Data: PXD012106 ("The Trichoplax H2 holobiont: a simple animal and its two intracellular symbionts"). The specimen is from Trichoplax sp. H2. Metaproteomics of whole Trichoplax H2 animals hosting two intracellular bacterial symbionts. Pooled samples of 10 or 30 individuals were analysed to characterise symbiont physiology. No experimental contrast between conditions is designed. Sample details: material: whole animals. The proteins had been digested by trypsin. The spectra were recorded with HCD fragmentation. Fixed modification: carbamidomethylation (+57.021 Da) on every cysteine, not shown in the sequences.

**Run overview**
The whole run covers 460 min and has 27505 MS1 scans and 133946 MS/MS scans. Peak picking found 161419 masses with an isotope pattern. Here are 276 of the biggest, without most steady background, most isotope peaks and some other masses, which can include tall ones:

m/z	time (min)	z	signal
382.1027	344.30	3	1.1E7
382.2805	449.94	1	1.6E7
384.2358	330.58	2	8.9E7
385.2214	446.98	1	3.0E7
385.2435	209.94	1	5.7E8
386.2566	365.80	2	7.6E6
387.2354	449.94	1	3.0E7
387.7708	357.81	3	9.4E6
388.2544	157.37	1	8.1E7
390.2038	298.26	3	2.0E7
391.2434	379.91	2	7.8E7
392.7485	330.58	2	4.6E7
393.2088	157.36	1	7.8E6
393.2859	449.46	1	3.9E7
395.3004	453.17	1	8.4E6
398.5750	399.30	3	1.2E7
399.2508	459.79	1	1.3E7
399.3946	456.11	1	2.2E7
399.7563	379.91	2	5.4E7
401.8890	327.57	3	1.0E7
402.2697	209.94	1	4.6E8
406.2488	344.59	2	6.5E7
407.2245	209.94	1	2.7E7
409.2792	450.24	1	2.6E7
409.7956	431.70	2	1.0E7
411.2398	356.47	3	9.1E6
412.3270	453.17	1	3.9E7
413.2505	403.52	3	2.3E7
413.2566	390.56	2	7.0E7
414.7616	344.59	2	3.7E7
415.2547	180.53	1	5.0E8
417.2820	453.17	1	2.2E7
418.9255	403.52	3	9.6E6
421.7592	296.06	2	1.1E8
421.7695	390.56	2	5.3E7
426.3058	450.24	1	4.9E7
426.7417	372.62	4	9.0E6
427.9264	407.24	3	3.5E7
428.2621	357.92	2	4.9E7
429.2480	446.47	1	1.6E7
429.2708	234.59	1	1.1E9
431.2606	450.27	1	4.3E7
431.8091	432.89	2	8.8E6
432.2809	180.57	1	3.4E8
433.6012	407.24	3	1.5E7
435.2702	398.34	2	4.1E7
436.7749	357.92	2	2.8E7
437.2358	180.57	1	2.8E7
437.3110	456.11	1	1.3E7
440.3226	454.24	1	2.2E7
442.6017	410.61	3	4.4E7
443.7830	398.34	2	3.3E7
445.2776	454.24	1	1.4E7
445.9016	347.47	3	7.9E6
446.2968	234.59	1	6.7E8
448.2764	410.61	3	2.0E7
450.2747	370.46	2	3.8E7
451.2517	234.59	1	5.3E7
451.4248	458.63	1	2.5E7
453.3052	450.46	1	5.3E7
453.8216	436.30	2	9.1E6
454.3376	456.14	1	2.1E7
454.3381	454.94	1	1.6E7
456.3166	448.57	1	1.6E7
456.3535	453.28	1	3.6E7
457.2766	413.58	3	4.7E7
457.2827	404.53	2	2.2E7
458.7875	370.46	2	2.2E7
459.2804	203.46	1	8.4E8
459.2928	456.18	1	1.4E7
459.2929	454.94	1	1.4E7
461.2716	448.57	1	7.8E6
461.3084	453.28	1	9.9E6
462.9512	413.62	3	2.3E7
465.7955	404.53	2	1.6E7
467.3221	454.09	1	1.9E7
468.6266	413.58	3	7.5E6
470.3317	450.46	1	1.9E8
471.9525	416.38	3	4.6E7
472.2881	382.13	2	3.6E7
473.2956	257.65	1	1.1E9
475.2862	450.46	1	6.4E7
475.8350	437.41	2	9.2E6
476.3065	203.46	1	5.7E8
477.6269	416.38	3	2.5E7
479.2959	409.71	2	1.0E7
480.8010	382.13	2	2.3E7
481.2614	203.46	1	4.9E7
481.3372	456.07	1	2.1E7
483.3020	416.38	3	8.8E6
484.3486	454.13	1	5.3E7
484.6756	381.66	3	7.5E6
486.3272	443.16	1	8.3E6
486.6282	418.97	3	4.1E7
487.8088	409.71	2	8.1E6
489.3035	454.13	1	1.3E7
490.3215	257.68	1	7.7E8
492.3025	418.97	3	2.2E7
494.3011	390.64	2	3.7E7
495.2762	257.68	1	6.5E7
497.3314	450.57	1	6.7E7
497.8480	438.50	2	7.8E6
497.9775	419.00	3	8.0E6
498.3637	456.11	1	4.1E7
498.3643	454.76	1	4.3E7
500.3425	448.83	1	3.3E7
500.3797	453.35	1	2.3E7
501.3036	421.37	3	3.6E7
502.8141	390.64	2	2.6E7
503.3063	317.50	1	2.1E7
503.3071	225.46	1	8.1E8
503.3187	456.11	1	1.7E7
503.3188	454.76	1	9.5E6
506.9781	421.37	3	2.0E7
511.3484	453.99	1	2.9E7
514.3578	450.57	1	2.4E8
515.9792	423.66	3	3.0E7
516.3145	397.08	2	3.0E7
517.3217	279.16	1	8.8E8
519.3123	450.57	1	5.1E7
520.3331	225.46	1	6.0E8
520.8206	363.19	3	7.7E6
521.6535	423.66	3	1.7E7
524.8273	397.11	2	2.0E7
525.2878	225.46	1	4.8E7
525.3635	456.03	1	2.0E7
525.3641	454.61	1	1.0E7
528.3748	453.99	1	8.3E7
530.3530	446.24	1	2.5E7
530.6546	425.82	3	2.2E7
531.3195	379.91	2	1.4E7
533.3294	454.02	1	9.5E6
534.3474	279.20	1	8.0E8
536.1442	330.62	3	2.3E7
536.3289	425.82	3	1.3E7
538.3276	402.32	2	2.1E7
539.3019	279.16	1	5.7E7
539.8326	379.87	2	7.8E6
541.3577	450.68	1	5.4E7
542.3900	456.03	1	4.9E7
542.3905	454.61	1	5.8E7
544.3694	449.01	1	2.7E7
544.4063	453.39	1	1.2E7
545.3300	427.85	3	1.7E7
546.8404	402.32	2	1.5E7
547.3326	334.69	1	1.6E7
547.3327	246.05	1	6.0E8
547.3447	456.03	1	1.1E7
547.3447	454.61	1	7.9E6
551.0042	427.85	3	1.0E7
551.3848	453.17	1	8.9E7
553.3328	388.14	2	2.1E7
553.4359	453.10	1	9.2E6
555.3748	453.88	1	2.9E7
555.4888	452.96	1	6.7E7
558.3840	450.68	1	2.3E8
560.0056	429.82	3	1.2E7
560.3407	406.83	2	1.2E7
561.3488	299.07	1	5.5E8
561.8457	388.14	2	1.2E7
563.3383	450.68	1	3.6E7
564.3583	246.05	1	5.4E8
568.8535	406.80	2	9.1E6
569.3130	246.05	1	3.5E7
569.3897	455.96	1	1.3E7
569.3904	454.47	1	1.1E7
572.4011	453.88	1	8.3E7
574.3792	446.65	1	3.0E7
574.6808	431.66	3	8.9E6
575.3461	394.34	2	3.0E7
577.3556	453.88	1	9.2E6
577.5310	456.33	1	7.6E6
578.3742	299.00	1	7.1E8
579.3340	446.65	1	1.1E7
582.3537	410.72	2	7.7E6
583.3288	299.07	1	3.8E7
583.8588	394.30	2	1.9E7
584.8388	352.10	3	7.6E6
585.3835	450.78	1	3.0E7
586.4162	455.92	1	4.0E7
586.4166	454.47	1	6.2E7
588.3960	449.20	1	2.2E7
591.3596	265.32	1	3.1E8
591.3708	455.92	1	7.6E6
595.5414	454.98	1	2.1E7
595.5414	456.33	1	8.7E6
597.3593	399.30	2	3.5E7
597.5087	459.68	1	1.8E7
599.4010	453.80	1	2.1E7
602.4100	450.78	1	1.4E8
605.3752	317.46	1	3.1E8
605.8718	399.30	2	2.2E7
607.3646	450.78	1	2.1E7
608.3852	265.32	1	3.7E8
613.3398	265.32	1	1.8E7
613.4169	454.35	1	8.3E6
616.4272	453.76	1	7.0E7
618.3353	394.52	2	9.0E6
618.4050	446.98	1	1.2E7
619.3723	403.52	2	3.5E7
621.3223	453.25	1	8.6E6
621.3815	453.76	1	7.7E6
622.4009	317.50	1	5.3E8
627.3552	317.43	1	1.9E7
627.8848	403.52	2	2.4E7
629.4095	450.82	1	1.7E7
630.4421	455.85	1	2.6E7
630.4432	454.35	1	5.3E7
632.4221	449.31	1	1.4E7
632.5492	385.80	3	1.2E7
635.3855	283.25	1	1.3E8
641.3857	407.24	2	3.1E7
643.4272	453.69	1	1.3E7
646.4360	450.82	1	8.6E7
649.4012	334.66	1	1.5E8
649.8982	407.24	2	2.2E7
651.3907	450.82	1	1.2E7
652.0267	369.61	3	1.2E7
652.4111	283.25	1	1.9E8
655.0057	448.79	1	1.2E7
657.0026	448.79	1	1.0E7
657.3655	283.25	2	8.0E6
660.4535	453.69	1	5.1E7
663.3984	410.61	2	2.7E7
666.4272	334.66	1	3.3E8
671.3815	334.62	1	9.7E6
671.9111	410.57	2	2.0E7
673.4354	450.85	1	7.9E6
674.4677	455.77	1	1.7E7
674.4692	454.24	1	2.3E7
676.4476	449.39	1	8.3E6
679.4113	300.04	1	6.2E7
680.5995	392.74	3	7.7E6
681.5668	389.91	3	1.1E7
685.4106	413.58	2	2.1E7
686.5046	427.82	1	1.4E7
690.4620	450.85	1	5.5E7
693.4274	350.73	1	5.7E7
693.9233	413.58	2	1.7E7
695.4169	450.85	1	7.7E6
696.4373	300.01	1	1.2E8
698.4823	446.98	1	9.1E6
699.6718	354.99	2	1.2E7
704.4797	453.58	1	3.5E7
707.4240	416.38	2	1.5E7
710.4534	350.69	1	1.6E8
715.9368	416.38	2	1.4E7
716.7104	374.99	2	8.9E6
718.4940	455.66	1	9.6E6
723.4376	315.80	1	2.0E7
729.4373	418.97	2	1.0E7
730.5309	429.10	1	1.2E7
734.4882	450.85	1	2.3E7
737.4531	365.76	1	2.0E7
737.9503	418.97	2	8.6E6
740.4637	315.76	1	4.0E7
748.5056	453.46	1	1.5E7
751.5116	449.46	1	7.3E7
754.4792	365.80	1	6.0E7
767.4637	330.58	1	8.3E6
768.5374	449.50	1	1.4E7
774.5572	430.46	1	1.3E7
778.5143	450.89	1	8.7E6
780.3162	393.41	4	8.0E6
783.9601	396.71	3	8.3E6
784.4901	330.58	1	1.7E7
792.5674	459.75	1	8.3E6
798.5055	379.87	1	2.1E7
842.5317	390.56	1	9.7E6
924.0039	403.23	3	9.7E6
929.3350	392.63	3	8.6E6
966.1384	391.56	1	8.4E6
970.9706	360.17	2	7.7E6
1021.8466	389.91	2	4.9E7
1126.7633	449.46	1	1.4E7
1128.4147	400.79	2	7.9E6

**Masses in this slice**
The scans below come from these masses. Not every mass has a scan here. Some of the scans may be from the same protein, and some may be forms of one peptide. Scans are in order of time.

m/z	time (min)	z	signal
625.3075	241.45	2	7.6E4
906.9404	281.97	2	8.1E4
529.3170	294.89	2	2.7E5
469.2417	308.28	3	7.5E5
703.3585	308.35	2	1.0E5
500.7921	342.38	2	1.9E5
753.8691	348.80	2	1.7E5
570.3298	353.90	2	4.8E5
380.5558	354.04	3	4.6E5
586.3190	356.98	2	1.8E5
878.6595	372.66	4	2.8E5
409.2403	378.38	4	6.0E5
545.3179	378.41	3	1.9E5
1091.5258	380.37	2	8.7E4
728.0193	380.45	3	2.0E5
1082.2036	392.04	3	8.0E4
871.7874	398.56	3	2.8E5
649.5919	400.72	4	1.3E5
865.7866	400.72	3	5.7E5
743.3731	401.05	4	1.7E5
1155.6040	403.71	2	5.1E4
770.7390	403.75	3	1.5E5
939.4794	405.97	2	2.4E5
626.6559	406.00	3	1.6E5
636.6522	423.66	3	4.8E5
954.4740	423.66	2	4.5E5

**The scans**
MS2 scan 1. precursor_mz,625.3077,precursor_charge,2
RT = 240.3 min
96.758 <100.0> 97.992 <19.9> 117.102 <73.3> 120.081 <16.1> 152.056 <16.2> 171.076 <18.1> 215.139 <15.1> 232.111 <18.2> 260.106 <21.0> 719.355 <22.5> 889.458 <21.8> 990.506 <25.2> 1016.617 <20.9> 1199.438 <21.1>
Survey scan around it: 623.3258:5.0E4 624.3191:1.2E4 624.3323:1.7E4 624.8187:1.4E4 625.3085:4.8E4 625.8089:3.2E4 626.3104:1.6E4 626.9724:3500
Sequence: VCTGITENEVK, probability 90%
Source protein: Mitochondrial-processing peptidase subunit beta (TRIADDRAFT_63547, B3RIC4, Trichoplax adhaerens)
Ions assigned: 232.111 a2 | 260.106 b2 | 719.355 y6 | 889.458 y8 | 990.506 y9

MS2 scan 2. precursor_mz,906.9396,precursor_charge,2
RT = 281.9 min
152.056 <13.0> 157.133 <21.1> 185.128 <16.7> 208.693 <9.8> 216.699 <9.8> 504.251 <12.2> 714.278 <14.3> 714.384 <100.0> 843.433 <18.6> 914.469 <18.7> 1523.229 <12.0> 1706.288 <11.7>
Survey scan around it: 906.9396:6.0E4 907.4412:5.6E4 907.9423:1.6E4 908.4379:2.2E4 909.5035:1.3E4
Sequence: AIIDDNQEAEPLQNSR, probability 90%
Source protein: Vinculin (TRIADDRAFT_52110, B3RLT1, Trichoplax adhaerens)
Ions assigned: 157.133 a2 | 185.128 b2 | 504.251 y4 | 714.384 y6 | 843.433 y7 | 914.469 y8

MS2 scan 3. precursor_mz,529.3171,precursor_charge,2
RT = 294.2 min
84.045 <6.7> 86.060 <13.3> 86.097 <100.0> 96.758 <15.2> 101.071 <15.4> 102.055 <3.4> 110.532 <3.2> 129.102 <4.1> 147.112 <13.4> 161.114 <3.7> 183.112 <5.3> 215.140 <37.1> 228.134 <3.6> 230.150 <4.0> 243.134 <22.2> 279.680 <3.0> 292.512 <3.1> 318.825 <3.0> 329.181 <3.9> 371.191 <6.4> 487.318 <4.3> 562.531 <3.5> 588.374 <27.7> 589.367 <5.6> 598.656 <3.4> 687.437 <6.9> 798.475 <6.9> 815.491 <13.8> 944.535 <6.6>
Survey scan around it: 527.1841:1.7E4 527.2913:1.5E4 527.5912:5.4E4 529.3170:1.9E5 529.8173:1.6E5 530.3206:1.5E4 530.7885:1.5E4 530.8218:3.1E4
Sequence: IEQVTAGVIK, probability 99%
Source protein: Mitochondrial-processing peptidase subunit beta (TRIADDRAFT_63547, B3RIC4, Trichoplax adhaerens)
Ions assigned: 84.045 imm. E-H2O | 86.097 imm. L/I | 101.071 imm. Q | 102.055 imm. E | 129.102 y1-H2O | 147.112 y1 | 215.140 a2 | 228.134 int. QV | 243.134 b2 | 329.181 int. QVT | 371.191 b3 | 487.318 y5 | 588.374 y6 | 687.437 y7 | 798.475 y8-NH3 | 815.491 y8 | 944.535 y9

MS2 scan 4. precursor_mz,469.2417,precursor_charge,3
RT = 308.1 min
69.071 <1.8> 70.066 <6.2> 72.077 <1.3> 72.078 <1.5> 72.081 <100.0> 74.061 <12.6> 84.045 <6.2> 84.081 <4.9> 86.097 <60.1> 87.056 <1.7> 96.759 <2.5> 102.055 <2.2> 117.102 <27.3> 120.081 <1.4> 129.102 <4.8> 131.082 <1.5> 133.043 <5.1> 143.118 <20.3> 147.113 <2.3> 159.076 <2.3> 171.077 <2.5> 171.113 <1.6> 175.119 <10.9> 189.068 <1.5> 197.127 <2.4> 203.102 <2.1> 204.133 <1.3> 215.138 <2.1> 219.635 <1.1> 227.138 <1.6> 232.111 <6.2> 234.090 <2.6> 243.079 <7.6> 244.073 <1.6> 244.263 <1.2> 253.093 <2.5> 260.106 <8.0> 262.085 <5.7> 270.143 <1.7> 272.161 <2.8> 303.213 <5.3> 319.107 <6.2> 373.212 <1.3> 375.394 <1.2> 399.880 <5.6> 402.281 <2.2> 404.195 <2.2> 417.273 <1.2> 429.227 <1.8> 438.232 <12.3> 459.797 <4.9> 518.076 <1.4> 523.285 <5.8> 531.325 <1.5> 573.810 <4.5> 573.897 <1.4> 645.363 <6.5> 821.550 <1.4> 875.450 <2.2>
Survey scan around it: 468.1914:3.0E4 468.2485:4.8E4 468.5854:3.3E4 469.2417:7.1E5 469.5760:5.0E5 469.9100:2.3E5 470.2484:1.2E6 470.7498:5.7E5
Sequence: VCTGITENEVKR, probability 99%
Source protein: Mitochondrial-processing peptidase subunit beta (TRIADDRAFT_63547, B3RIC4, Trichoplax adhaerens)
Ions assigned: 72.081 imm. V | 74.061 imm. T | 84.045 imm. E-H2O | 84.081 imm. K-NH3 | 86.097 imm. L/I | 87.056 imm. N | 102.055 imm. E | 131.082 int. TG-CO | 133.043 imm. C(cam) | 143.118 int. GI-CO | 159.076 int. TG | 171.113 int. GI | 175.119 y1 | 197.127 int. IT-H2O | 215.138 int. IT | 232.111 a2 | 234.090 int. CT-CO | 244.073 int. CT-H2O | 260.106 b2 | 262.085 int. CT | 272.161 int. TGI | 303.213 y2 | 319.107 int. CTG | 402.281 y3 | 429.227 y7-H2O^2 | 438.232 y7^2 | 523.285 y9^2 | 531.325 y4 | 573.810 y10^2 | 645.363 y5 | 875.450 y7

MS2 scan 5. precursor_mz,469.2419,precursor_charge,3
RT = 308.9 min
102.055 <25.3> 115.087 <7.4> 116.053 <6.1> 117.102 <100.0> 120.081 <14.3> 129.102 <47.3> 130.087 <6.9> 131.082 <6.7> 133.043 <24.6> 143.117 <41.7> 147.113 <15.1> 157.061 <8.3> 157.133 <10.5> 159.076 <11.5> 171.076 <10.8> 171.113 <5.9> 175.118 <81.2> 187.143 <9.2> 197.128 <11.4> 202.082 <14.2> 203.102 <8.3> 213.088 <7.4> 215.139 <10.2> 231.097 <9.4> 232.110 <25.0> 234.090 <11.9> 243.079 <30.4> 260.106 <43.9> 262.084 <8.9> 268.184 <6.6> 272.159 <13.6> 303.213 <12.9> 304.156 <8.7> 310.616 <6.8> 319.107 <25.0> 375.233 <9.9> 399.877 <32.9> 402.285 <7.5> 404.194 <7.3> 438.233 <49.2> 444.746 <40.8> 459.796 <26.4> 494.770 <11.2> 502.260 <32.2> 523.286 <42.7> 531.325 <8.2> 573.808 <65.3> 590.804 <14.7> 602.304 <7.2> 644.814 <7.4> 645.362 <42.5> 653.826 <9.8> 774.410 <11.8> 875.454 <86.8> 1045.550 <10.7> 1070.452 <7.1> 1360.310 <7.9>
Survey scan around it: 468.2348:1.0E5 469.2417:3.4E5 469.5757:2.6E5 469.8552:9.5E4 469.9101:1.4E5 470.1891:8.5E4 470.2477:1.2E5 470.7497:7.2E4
Same precursor as scan 4. The peaks in common include that scan's y2, y3, y4, y5, y7, y7^2, y9^2 and y10^2.
Sequence: VCTGITENEVKR, probability 99%
Source protein: Mitochondrial-processing peptidase subunit beta (TRIADDRAFT_63547, B3RIC4, Trichoplax adhaerens)
Ions assigned: 102.055 imm. E | 131.082 int. TG-CO | 133.043 imm. C(cam) | 143.117 int. GI-CO | 159.076 int. TG | 171.113 int. GI | 175.118 y1 | 187.143 int. IT-CO | 197.128 int. IT-H2O | 203.102 int. TE-CO | 213.088 int. TE-H2O | 215.139 int. IT | 231.097 int. TE | 232.110 a2 | 234.090 int. CT-CO | 260.106 b2 | 262.084 int. CT | 272.159 int. TGI | 303.213 y2 | 319.107 int. CTG | 402.285 y3 | 438.233 y7^2 | 494.770 y8^2 | 523.286 y9^2 | 531.325 y4 | 573.808 y10^2 | 644.814 y11-H2O^2 | 645.362 y5 | 653.826 y11^2 | 774.410 y6 | 875.454 y7 | 1045.550 y9

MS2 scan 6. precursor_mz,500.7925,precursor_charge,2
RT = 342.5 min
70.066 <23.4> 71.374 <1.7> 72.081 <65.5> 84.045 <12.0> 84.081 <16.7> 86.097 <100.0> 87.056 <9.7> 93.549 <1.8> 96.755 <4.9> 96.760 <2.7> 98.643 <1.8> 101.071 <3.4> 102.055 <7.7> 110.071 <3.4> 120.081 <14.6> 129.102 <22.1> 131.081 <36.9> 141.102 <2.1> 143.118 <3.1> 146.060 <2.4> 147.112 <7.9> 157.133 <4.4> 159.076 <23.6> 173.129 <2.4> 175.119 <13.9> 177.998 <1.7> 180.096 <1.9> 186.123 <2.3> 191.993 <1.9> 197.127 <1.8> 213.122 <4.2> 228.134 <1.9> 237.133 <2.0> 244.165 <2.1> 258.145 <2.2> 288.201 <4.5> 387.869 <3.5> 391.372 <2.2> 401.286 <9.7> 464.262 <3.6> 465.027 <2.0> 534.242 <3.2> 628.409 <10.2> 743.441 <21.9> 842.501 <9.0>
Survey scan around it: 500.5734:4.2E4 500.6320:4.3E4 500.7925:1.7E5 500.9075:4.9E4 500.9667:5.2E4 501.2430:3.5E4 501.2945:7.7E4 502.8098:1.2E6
Sequence: SAVDNLLIR, probability 99%
Source protein: Vinculin (TRIADDRAFT_52110, B3RLT1, Trichoplax adhaerens)
Ions assigned: 72.081 imm. V | 86.097 imm. L/I | 87.056 imm. N | 131.081 a2 | 159.076 b2 | 175.119 y1 | 228.134 int. NL | 258.145 b3 | 288.201 y2 | 401.286 y3 | 628.409 y5 | 743.441 y6 | 842.501 y7

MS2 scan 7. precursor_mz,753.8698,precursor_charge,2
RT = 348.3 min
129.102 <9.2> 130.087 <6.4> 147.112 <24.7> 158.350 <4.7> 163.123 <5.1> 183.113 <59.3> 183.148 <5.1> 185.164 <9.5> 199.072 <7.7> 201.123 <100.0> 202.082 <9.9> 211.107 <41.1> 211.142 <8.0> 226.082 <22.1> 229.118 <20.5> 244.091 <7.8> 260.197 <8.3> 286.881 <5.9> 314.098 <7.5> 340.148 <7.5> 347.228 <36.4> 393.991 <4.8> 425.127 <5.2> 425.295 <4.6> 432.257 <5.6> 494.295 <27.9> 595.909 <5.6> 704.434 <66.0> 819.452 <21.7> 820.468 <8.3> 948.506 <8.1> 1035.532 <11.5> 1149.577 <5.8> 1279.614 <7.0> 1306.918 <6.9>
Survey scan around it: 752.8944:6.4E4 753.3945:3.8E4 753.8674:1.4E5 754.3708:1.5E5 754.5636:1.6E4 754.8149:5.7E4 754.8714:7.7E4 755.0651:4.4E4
Sequence: EVENSEDPIFSLK, probability 99%
Source protein: Vinculin (TRIADDRAFT_52110, B3RLT1, Trichoplax adhaerens)
Ions assigned: 129.102 y1-H2O | 130.087 y1-NH3 | 147.112 y1 | 183.148 int. PI-CO | 201.123 a2 | 202.082 int. NS | 211.107 b2-H2O | 211.142 int. PI | 226.082 int. EN-H2O | 229.118 b2 | 244.091 int. EN | 260.197 y2 | 340.148 b3-H2O | 347.228 y3 | 494.295 y4 | 704.434 y6 | 819.452 y7 | 948.506 y8 | 1035.532 y9 | 1149.577 y10

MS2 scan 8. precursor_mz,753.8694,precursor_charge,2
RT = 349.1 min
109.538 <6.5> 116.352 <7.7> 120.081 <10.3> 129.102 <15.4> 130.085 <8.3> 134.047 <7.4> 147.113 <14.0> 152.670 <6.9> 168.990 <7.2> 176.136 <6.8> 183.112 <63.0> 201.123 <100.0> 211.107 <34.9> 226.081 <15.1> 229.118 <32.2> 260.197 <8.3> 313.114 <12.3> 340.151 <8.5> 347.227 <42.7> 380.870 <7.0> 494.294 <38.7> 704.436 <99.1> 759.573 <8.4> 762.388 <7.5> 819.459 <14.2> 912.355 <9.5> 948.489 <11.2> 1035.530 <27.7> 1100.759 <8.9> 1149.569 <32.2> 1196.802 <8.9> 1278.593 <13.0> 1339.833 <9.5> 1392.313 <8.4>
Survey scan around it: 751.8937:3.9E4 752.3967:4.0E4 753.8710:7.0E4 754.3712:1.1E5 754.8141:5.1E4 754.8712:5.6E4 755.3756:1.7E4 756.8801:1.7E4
Same precursor as scan 7. The peaks in common include that scan's y2, y3, y4, y6, y7, y8, y9 and y10.
Sequence: EVENSEDPIFSLK, probability 99%
Source protein: Vinculin (TRIADDRAFT_52110, B3RLT1, Trichoplax adhaerens)
Ions assigned: 120.081 imm. F | 129.102 y1-H2O | 130.085 y1-NH3 | 147.113 y1 | 201.123 a2 | 211.107 b2-H2O | 229.118 b2 | 260.197 y2 | 340.151 b3-H2O | 347.227 y3 | 494.294 y4 | 704.436 y6 | 819.459 y7 | 948.489 y8 | 1035.530 y9 | 1149.569 y10

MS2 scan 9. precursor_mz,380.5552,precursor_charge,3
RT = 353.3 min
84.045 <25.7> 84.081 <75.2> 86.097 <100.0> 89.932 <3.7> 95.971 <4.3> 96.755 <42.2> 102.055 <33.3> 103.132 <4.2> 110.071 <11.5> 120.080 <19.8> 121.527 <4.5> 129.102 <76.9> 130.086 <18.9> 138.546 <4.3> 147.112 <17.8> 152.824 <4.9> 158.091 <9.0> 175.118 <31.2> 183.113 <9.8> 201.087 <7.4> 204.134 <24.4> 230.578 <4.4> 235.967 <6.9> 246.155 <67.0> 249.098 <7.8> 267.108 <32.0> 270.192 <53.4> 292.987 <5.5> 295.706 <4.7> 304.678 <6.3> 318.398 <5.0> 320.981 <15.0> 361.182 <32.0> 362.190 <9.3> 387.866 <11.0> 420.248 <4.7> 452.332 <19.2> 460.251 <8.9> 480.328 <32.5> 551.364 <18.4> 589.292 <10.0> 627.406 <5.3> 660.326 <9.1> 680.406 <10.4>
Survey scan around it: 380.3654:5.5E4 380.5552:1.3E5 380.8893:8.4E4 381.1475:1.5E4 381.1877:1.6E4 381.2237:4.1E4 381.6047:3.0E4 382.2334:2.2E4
Sequence: RIPLAEVDAR, probability 99%
Source protein: Mitochondrial-processing peptidase subunit beta (TRIADDRAFT_63547, B3RIC4, Trichoplax adhaerens)
Ions assigned: 84.045 imm. E-H2O | 86.097 imm. L/I | 102.055 imm. E | 158.091 y1-NH3 | 175.118 y1 | 201.087 int. AE | 246.155 y2 | 270.192 b2 | 361.182 y3 | 452.332 a4 | 460.251 y4 | 480.328 b4 | 551.364 b5 | 589.292 y5 | 660.326 y6 | 680.406 b6

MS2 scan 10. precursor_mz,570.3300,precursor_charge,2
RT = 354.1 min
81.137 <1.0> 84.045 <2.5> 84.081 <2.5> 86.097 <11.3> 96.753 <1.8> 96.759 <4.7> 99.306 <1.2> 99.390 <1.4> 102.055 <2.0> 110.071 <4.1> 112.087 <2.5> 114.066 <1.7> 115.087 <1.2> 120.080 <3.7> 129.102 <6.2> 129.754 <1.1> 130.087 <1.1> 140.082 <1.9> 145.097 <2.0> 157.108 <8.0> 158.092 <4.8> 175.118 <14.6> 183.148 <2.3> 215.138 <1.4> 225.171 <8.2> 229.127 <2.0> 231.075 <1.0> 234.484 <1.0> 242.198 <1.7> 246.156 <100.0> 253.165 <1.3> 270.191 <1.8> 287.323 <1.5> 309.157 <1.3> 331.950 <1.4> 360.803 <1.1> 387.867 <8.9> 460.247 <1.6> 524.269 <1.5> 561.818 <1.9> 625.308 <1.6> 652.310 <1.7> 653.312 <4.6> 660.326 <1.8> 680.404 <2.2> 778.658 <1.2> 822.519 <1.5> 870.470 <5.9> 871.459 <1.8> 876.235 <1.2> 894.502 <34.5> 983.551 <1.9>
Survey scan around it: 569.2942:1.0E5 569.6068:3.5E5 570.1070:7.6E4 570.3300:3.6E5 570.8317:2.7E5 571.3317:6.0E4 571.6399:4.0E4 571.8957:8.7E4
Same neutral mass as scan 9, at another charge. Recurring here: scan 9's b2, b6, y1, y2, y4 and y6.
Sequence: RIPLAEVDAR, probability 99%
Source protein: Mitochondrial-processing peptidase subunit beta (TRIADDRAFT_63547, B3RIC4, Trichoplax adhaerens)
Ions assigned: 84.045 imm. E-H2O | 86.097 imm. L/I | 102.055 imm. E | 112.087 imm. R-NH3 | 157.108 y1-H2O | 158.092 y1-NH3 | 175.118 y1 | 229.127 y2-NH3 | 242.198 a2 | 246.156 y2 | 253.165 b2-NH3 | 270.191 b2 | 460.247 y4 | 561.818 p-NH3^2 | 660.326 y6 | 680.404 b6 | 870.470 y8 | 894.502 b8 | 983.551 y9

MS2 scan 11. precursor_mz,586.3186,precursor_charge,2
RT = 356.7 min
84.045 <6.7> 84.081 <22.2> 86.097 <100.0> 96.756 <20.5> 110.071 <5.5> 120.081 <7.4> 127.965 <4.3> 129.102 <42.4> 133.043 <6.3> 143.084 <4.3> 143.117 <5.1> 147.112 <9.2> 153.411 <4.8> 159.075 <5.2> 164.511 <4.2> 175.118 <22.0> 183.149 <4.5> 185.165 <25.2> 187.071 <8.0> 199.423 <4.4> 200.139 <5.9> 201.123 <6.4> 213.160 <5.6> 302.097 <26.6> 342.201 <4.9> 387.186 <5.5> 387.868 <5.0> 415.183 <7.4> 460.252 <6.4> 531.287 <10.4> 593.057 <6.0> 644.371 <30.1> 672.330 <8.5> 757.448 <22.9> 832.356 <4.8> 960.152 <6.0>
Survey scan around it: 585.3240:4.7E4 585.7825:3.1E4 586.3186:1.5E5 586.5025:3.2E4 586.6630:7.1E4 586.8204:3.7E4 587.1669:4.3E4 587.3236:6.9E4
Sequence: ADDLLIELNR, probability 99%
Source protein: Vinculin (TRIADDRAFT_52110, B3RLT1, Trichoplax adhaerens)
Ions assigned: 84.045 imm. E-H2O | 86.097 imm. L/I | 159.075 a2 | 175.118 y1 | 187.071 b2 | 302.097 b3 | 342.201 int. DLL | 387.186 a4 | 415.183 b4 | 531.287 y4 | 644.371 y5 | 757.448 y6

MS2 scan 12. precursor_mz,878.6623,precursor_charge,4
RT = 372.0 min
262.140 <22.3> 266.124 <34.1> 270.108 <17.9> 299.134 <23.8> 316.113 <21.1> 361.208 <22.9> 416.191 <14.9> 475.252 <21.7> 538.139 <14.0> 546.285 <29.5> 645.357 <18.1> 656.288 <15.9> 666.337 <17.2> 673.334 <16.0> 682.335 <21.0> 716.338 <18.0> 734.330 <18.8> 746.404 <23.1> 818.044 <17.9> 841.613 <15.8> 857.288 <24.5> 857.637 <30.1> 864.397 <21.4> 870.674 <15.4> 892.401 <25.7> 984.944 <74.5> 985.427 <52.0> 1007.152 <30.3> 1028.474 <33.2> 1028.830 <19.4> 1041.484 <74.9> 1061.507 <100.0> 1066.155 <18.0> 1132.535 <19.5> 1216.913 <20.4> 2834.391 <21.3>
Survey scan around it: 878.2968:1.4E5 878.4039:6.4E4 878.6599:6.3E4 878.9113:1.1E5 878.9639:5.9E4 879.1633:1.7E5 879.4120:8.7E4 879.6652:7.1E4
Sequence: ACALHIEETCKPGDSIADLPSNAGEETVANVDK, probability 90%
Source protein: Succinate dehydrogenase [ubiquinone] flavoprotein subunit, mitochondrial (TRIADDRAFT_38520, B3SD21, Trichoplax adhaerens)
Ions assigned: 262.140 y2 | 270.108 int. PGD | 299.134 int. PSN | 316.113 int. GEE | 361.208 y3 | 416.191 b4 | 475.252 y4 | 546.285 y5 | 645.357 y6 | 666.337 b6 | 734.330 b13^2 | 746.404 y7 | 984.944 b18^2 | 1041.484 b19^2 | 1061.507 y10 | 1132.535 y11

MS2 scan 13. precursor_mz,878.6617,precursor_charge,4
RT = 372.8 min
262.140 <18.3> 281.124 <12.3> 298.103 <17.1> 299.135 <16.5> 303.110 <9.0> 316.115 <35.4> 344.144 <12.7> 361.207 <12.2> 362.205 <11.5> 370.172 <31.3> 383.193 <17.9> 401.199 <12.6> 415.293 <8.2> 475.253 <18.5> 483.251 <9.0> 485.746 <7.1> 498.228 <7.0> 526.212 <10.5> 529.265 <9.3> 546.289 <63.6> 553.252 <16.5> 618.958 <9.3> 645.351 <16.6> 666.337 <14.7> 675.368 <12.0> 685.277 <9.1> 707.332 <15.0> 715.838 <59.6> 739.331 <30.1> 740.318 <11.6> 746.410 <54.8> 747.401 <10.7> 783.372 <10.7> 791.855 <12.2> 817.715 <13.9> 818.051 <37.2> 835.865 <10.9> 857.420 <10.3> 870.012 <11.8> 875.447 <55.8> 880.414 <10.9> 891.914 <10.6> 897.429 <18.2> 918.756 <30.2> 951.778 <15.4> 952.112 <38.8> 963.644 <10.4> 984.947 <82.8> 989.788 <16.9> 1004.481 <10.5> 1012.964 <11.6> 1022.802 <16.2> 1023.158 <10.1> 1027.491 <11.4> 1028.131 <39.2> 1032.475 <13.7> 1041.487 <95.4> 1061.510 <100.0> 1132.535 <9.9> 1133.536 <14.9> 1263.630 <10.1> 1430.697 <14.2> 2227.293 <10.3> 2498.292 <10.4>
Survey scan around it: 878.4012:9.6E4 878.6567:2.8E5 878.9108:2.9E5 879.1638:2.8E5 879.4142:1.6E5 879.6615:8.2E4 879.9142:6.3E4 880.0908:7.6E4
Same precursor as scan 12. The peaks in common include scan 12's y2, y3, y4, y5, y6, y7, y10 and y11.
Sequence: ACALHIEETCKPGDSIADLPSNAGEETVANVDK, probability 99%
Source protein: Succinate dehydrogenase [ubiquinone] flavoprotein subunit, mitochondrial (TRIADDRAFT_38520, B3SD21, Trichoplax adhaerens)
Ions assigned: 262.140 y2 | 281.124 int. PSN-H2O | 298.103 int. GEE-H2O | 299.135 int. PSN | 303.110 b3 | 316.115 int. GEE | 361.207 y3 | 370.172 int. PSNA | 475.253 y4 | 529.265 y5-NH3 | 546.289 y5 | 553.252 b5 | 645.351 y6 | 666.337 b6 | 707.332 y14-NH3^2 | 715.838 y14^2 | 746.410 y7 | 791.855 b14^2 | 817.715 b23^3 | 818.051 b23^3 iso1 | 857.420 y8-H2O | 875.447 y8 | 891.914 b16^2 | 984.947 b18^2 | 1004.481 y9 | 1032.475 b19-H2O^2 | 1041.487 b19^2 | 1061.510 y10 | 1132.535 y11 | 1133.536 b21^2 | 1430.697 y14

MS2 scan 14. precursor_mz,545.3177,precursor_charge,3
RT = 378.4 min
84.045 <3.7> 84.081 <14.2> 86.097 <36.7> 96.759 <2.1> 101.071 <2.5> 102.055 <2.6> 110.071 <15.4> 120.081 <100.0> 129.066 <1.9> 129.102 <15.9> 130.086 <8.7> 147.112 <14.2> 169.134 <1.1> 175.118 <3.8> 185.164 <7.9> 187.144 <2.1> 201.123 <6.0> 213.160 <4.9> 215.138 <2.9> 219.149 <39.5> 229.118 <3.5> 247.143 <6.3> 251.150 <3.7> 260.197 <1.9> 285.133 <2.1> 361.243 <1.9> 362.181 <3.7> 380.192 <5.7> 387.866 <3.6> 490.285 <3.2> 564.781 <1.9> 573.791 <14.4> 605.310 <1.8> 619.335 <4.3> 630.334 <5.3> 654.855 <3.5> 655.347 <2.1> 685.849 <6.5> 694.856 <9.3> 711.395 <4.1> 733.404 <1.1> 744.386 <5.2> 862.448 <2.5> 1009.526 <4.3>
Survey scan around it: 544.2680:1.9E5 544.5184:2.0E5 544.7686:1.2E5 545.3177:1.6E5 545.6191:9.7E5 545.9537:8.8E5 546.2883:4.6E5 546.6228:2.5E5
Sequence: IVLAGAGGVKHDDLLR, probability 90%
Source protein: Mitochondrial-processing peptidase subunit beta (TRIADDRAFT_63547, B3RIC4, Trichoplax adhaerens)
Ions assigned: 84.081 imm. K-NH3 | 86.097 imm. L/I | 110.071 imm. H | 175.118 y1 | 185.164 a2 | 213.160 b2 | 619.335 y12^2 | 654.855 y13^2 | 711.395 y14^2
Another precursor seems to contribute: FVEIHFEKDETIK (3+, m/z 545.62): 147.112 y1 | 247.143 b2 | 260.197 y2 | 361.243 y3 | 490.285 y4 | 605.310 y5 | 733.404 y6 | 862.448 y7

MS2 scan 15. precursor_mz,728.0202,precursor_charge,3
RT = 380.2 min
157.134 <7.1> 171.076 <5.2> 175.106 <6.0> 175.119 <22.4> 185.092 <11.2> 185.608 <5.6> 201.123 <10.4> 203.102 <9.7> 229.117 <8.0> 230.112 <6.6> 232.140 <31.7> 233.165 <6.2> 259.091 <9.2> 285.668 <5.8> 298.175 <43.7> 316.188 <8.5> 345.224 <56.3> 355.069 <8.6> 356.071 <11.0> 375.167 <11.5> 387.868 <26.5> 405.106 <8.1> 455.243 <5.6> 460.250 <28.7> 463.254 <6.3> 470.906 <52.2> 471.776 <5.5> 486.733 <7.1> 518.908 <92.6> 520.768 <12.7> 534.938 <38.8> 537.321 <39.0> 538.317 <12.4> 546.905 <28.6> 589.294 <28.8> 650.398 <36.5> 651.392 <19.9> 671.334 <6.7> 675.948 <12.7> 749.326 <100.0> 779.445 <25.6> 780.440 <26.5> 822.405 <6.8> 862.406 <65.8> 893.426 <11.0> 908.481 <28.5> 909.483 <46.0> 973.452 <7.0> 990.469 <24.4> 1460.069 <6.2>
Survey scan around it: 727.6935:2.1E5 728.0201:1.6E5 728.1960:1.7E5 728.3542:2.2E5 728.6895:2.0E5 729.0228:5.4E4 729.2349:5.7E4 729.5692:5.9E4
Sequence: TTLFQQLDGSTQICEDIGR, probability 99%
Source protein: Mitochondrial-processing peptidase subunit beta (TRIADDRAFT_63547, B3RIC4, Trichoplax adhaerens)
Ions assigned: 175.106 a2 | 175.119 y1 | 185.092 b2-H2O | 201.123 int. LD-CO | 203.102 b2 | 229.117 int. LD | 230.112 int. TQ | 232.140 y2 | 298.175 b3-H2O | 316.188 b3 | 345.224 y3 | 375.167 y6^2 | 405.106 int. CED | 460.250 y4 | 463.254 b4 | 486.733 y8-H2O^2 | 589.294 y5 | 749.326 y6 | 862.406 y7 | 990.469 y8

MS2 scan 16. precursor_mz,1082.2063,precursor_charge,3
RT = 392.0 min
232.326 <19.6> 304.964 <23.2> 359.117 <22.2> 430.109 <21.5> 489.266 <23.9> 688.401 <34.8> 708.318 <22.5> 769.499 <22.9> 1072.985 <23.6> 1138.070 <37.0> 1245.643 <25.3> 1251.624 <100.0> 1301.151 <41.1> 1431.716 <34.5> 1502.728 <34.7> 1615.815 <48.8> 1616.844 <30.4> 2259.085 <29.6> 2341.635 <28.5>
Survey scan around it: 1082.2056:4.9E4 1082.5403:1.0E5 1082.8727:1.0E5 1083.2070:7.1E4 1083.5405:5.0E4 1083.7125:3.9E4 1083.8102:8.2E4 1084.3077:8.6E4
Sequence: ALENDTVDLITCANVLAADTNDQVAKDNLK, probability 90%
Source protein: Vinculin (TRIADDRAFT_52110, B3RLT1, Trichoplax adhaerens)
Ions assigned: 359.117 int. END | 489.266 y4 | 688.401 y6 | 1245.643 y11 | 1251.624 y23^2 | 1301.151 y24^2 | 1431.716 y13 | 1502.728 y14 | 1615.815 y15

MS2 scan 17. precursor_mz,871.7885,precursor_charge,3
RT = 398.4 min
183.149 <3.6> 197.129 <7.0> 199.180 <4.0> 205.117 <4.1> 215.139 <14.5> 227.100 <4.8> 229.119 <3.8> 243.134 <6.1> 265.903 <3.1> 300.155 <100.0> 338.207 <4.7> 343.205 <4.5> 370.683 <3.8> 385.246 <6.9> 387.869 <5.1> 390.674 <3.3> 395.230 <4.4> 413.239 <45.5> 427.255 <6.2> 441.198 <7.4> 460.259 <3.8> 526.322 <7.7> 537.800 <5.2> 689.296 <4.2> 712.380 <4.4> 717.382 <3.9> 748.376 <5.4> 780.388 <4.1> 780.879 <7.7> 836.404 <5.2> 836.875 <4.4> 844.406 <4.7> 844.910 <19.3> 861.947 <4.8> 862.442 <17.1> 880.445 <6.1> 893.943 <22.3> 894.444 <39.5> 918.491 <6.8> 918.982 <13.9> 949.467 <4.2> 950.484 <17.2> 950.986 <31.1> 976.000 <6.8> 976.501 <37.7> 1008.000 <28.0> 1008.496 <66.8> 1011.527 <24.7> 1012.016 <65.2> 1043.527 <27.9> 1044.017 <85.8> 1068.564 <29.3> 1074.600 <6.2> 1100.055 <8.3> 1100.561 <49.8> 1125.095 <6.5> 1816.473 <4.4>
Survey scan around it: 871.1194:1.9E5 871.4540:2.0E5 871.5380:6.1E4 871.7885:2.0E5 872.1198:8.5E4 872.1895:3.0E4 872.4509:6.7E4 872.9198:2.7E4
Sequence: AVEILADIVQNPLLGEAEM(ox)ERER with an M+2 precursor, probability 90%
Source protein: Mitochondrial-processing peptidase subunit beta (TRIADDRAFT_63547, B3RIC4, Trichoplax adhaerens)
Ions assigned: 300.155 b3 | 385.246 a4 | 395.230 b4-H2O | 413.239 b4 | 427.255 int. EILA | 460.259 y3 | 526.322 b5 | 712.380 b7 | 748.376 y13-CH4SO^2 | 780.388 y13^2 | 844.406 y14^2 | 844.910 y14^2 iso1 | 861.947 y15-CH4SO^2 | 862.442 y15-CH4SO^2 iso1 | 893.943 y15^2 | 894.444 y15^2 iso1 | 950.484 y16^2 | 950.986 y16^2 iso1 | 976.000 y17-CH4SO^2 | 976.501 y17-CH4SO^2 iso1 | 1008.000 y17^2 | 1008.496 y17^2 iso1 | 1043.527 y18^2 | 1100.055 y19^2 | 1100.561 y19^2 iso1

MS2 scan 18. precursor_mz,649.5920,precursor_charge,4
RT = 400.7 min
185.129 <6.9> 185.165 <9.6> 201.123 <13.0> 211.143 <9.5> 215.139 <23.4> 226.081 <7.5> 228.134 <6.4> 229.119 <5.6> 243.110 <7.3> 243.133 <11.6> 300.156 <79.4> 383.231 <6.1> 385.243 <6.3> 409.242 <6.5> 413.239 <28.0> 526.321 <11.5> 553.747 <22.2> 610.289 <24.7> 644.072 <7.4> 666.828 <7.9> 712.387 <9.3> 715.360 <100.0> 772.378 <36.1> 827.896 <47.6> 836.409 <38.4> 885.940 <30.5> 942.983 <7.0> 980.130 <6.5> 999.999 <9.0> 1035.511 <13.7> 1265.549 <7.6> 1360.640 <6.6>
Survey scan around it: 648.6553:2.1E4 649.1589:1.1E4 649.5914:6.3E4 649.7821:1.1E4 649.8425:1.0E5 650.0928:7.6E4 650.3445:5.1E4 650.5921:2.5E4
Sequence: AVEILADIVQNPLLGEAEMERER, probability 99%
Source protein: Mitochondrial-processing peptidase subunit beta (TRIADDRAFT_63547, B3RIC4, Trichoplax adhaerens)
Ions assigned: 185.129 int. LA | 201.123 int. VE-CO | 211.143 int. PL | 215.139 int. EI-CO | 228.134 int. VQ | 229.119 int. VE | 243.110 int. QN | 243.133 int. EI | 300.156 b3 | 385.243 a4 | 413.239 b4 | 526.321 b5 | 553.747 y9^2 | 610.289 y10^2 | 666.828 y11^2 | 712.387 b7 | 715.360 y12^2 | 772.378 y13^2 | 827.896 y14-NH3^2 | 836.409 y14^2 | 885.940 y15^2 | 999.999 y17^2 | 1035.511 y18^2

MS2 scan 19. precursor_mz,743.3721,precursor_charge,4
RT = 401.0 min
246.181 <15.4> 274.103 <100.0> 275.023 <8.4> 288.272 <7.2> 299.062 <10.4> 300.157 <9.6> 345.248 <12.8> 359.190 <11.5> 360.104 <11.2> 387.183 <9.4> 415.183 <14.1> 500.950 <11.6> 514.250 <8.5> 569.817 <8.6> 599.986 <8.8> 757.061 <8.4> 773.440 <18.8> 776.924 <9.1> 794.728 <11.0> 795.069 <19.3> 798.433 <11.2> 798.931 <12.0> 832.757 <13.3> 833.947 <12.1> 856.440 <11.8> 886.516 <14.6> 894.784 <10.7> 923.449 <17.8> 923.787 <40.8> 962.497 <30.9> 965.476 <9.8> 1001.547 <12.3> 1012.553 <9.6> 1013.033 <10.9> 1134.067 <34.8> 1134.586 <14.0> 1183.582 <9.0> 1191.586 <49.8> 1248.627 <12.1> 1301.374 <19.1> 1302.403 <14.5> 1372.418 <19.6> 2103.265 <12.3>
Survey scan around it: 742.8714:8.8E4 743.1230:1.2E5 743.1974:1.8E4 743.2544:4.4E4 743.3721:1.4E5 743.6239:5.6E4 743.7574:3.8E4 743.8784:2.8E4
Sequence: SLSDALDDEVEQATEKVHELEVADVVK with an M+2 precursor, probability 90%
Source protein: Vinculin (TRIADDRAFT_52110, B3RLT1, Trichoplax adhaerens)
Ions assigned: 246.181 y2 | 274.103 int. SDA | 300.157 int. DAL | 345.248 y3 | 359.190 int. TEK | 360.104 int. DDE | 387.183 int. LSDA | 415.183 int. DALD | 794.728 y21^3 | 795.069 y21^3 iso1 | 798.433 y14^2 | 798.931 y14^2 iso1 | 833.947 y15^2 | 923.449 y25^3 | 923.787 y25^3 iso1 | 962.497 y17^2 | 1001.547 y9 | 1134.067 y20^2 | 1191.586 y21^2

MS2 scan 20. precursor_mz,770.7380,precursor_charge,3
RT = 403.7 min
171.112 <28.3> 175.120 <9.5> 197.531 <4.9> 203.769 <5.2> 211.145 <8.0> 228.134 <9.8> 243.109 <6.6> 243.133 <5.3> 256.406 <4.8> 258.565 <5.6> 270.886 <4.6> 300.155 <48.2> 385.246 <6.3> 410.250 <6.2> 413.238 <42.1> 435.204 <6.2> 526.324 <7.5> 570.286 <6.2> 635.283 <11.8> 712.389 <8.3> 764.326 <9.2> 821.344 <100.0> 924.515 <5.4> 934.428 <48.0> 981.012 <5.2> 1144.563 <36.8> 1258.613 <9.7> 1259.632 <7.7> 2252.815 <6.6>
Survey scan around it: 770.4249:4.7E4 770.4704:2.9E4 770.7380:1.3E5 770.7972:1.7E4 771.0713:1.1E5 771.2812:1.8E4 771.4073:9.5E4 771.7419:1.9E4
Compared with scan 18, the neutral mass is about 285.15 Da lighter. Recurring here: scan 18's b3, b4, b5 and b7.
Sequence: AVEILADIVQNPLLGEAEMER, probability 99%
Source protein: Mitochondrial-processing peptidase subunit beta (TRIADDRAFT_63547, B3RIC4, Trichoplax adhaerens)
Ions assigned: 171.112 b2 | 175.120 y1 | 211.145 int. PL | 228.134 int. VQ | 243.109 int. QN | 243.133 int. EI | 300.155 b3 | 385.246 a4 | 413.238 b4 | 435.204 y3 | 526.324 b5 | 635.283 y5 | 712.389 b7 | 764.326 y6 | 821.344 y7 | 934.428 y8 | 1144.563 y10 | 1258.613 y11

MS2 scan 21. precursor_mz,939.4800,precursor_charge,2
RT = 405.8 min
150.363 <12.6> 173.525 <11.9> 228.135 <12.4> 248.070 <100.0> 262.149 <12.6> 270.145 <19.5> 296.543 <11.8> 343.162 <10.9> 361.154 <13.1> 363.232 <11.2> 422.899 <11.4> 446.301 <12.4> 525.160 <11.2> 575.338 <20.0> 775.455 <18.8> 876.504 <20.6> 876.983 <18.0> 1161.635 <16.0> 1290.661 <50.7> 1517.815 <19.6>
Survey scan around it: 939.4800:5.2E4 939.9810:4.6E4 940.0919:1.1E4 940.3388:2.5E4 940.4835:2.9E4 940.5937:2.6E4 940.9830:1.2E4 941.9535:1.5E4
Sequence: SCINIEDAVTSIESVLK, probability 99%
Source protein: Vinculin (TRIADDRAFT_52110, B3RLT1, Trichoplax adhaerens)
Ions assigned: 228.135 int. IN | 248.070 b2 | 361.154 b3 | 446.301 y4 | 575.338 y5 | 775.455 y7 | 876.504 y8 | 1161.635 y11 | 1517.815 y14

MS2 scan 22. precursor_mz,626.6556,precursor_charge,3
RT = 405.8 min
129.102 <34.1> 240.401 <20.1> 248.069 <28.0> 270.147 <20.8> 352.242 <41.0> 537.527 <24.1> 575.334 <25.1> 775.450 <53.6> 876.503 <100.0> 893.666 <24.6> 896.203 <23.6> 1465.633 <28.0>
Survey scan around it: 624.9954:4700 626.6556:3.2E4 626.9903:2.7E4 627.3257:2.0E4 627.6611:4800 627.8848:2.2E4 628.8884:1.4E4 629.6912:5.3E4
Same neutral mass as scan 21, at another charge and at about the same time. The peaks in common include scan 21's b2, y5, y7 and y8.
Sequence: SCINIEDAVTSIESVLK, probability 90%
Source protein: Vinculin (TRIADDRAFT_52110, B3RLT1, Trichoplax adhaerens)
Ions assigned: 129.102 y1-H2O | 248.069 b2 | 575.334 y5 | 775.450 y7 | 876.503 y8

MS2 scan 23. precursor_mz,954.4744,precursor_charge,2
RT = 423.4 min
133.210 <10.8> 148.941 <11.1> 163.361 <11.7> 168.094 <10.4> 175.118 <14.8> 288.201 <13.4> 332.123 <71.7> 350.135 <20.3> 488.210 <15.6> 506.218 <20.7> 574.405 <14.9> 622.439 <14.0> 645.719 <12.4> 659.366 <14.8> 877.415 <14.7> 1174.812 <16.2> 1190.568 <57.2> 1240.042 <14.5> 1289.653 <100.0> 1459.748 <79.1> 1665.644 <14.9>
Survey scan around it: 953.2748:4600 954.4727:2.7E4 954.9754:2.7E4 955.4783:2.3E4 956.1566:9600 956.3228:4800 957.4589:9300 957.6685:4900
Sequence: DSFVGIVCEELEEIIR, probability 99%
Source protein: Vinculin (TRIADDRAFT_52110, B3RLT1, Trichoplax adhaerens)
Ions assigned: 175.118 y1 | 288.201 y2 | 332.123 b3-H2O | 350.135 b3 | 488.210 b5-H2O | 506.218 b5 | 659.366 y5 | 1190.568 y9 | 1289.653 y10 | 1459.748 y12

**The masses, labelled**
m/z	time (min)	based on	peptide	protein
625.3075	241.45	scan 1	VCTGITENEVK	Mitochondrial-processing peptidase subunit beta (B3RIC4)
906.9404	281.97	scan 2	AIIDDNQEAEPLQNSR	Vinculin (B3RLT1)
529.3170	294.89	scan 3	IEQVTAGVIK	Mitochondrial-processing peptidase subunit beta (B3RIC4)
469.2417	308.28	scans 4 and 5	VCTGITENEVKR	Mitochondrial-processing peptidase subunit beta (B3RIC4)
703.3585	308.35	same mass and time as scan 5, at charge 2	VCTGITENEVKR	Mitochondrial-processing peptidase subunit beta (B3RIC4)
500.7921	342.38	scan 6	SAVDNLLIR	Vinculin (B3RLT1)
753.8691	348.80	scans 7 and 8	EVENSEDPIFSLK	Vinculin (B3RLT1)
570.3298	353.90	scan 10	RIPLAEVDAR	Mitochondrial-processing peptidase subunit beta (B3RIC4)
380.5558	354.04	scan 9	RIPLAEVDAR	Mitochondrial-processing peptidase subunit beta (B3RIC4)
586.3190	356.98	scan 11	ADDLLIELNR	Vinculin (B3RLT1)
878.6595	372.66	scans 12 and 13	ACALHIEETCKPGDSIADLPSNAGEETVANVDK	Succinate dehydrogenase [ubiquinone] flavoprotein subunit, mitochondrial (B3SD21)
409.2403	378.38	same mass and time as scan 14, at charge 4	IVLAGAGGVKHDDLLR	Mitochondrial-processing peptidase subunit beta (B3RIC4)
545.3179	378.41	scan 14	IVLAGAGGVKHDDLLR	Mitochondrial-processing peptidase subunit beta (B3RIC4)
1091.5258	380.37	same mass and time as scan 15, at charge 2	TTLFQQLDGSTQICEDIGR	Mitochondrial-processing peptidase subunit beta (B3RIC4)
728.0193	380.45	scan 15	TTLFQQLDGSTQICEDIGR	Mitochondrial-processing peptidase subunit beta (B3RIC4)
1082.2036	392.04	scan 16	ALENDTVDLITCANVLAADTNDQVAKDNLK	Vinculin (B3RLT1)
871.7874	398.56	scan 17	AVEILADIVQNPLLGEAEM(ox)ERER with an M+2 precursor	Mitochondrial-processing peptidase subunit beta (B3RIC4)
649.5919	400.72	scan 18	AVEILADIVQNPLLGEAEMERER	Mitochondrial-processing peptidase subunit beta (B3RIC4)
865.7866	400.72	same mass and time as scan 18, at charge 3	AVEILADIVQNPLLGEAEMERER	Mitochondrial-processing peptidase subunit beta (B3RIC4)
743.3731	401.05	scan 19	SLSDALDDEVEQATEKVHELEVADVVK with an M+2 precursor	Vinculin (B3RLT1)
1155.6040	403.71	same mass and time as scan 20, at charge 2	AVEILADIVQNPLLGEAEMER	Mitochondrial-processing peptidase subunit beta (B3RIC4)
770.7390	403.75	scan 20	AVEILADIVQNPLLGEAEMER	Mitochondrial-processing peptidase subunit beta (B3RIC4)
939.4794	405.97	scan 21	SCINIEDAVTSIESVLK	Vinculin (B3RLT1)
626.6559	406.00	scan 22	SCINIEDAVTSIESVLK	Vinculin (B3RLT1)
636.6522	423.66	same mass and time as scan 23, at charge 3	DSFVGIVCEELEEIIR	Vinculin (B3RLT1)
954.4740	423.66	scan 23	DSFVGIVCEELEEIIR	Vinculin (B3RLT1)

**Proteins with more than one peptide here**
- Scans 1, 3, 4, 5, 9, 10, 14, 15, 17, 18 and 20: 8 peptides of Mitochondrial-processing peptidase subunit beta (TRIADDRAFT_63547, B3RIC4, Trichoplax adhaerens). These scans cover residues 138-160, 224-239, 372-383, 390-408 and 416-435 of its 473 residues.
- Scans 2, 6, 7, 8, 11, 16, 19, 21, 22 and 23: 8 peptides of Vinculin (TRIADDRAFT_52110, B3RLT1, Trichoplax adhaerens). These scans cover residues 165-173, 178-187, 193-241, 534-546, 553-582 and 598-624 of its 871 residues.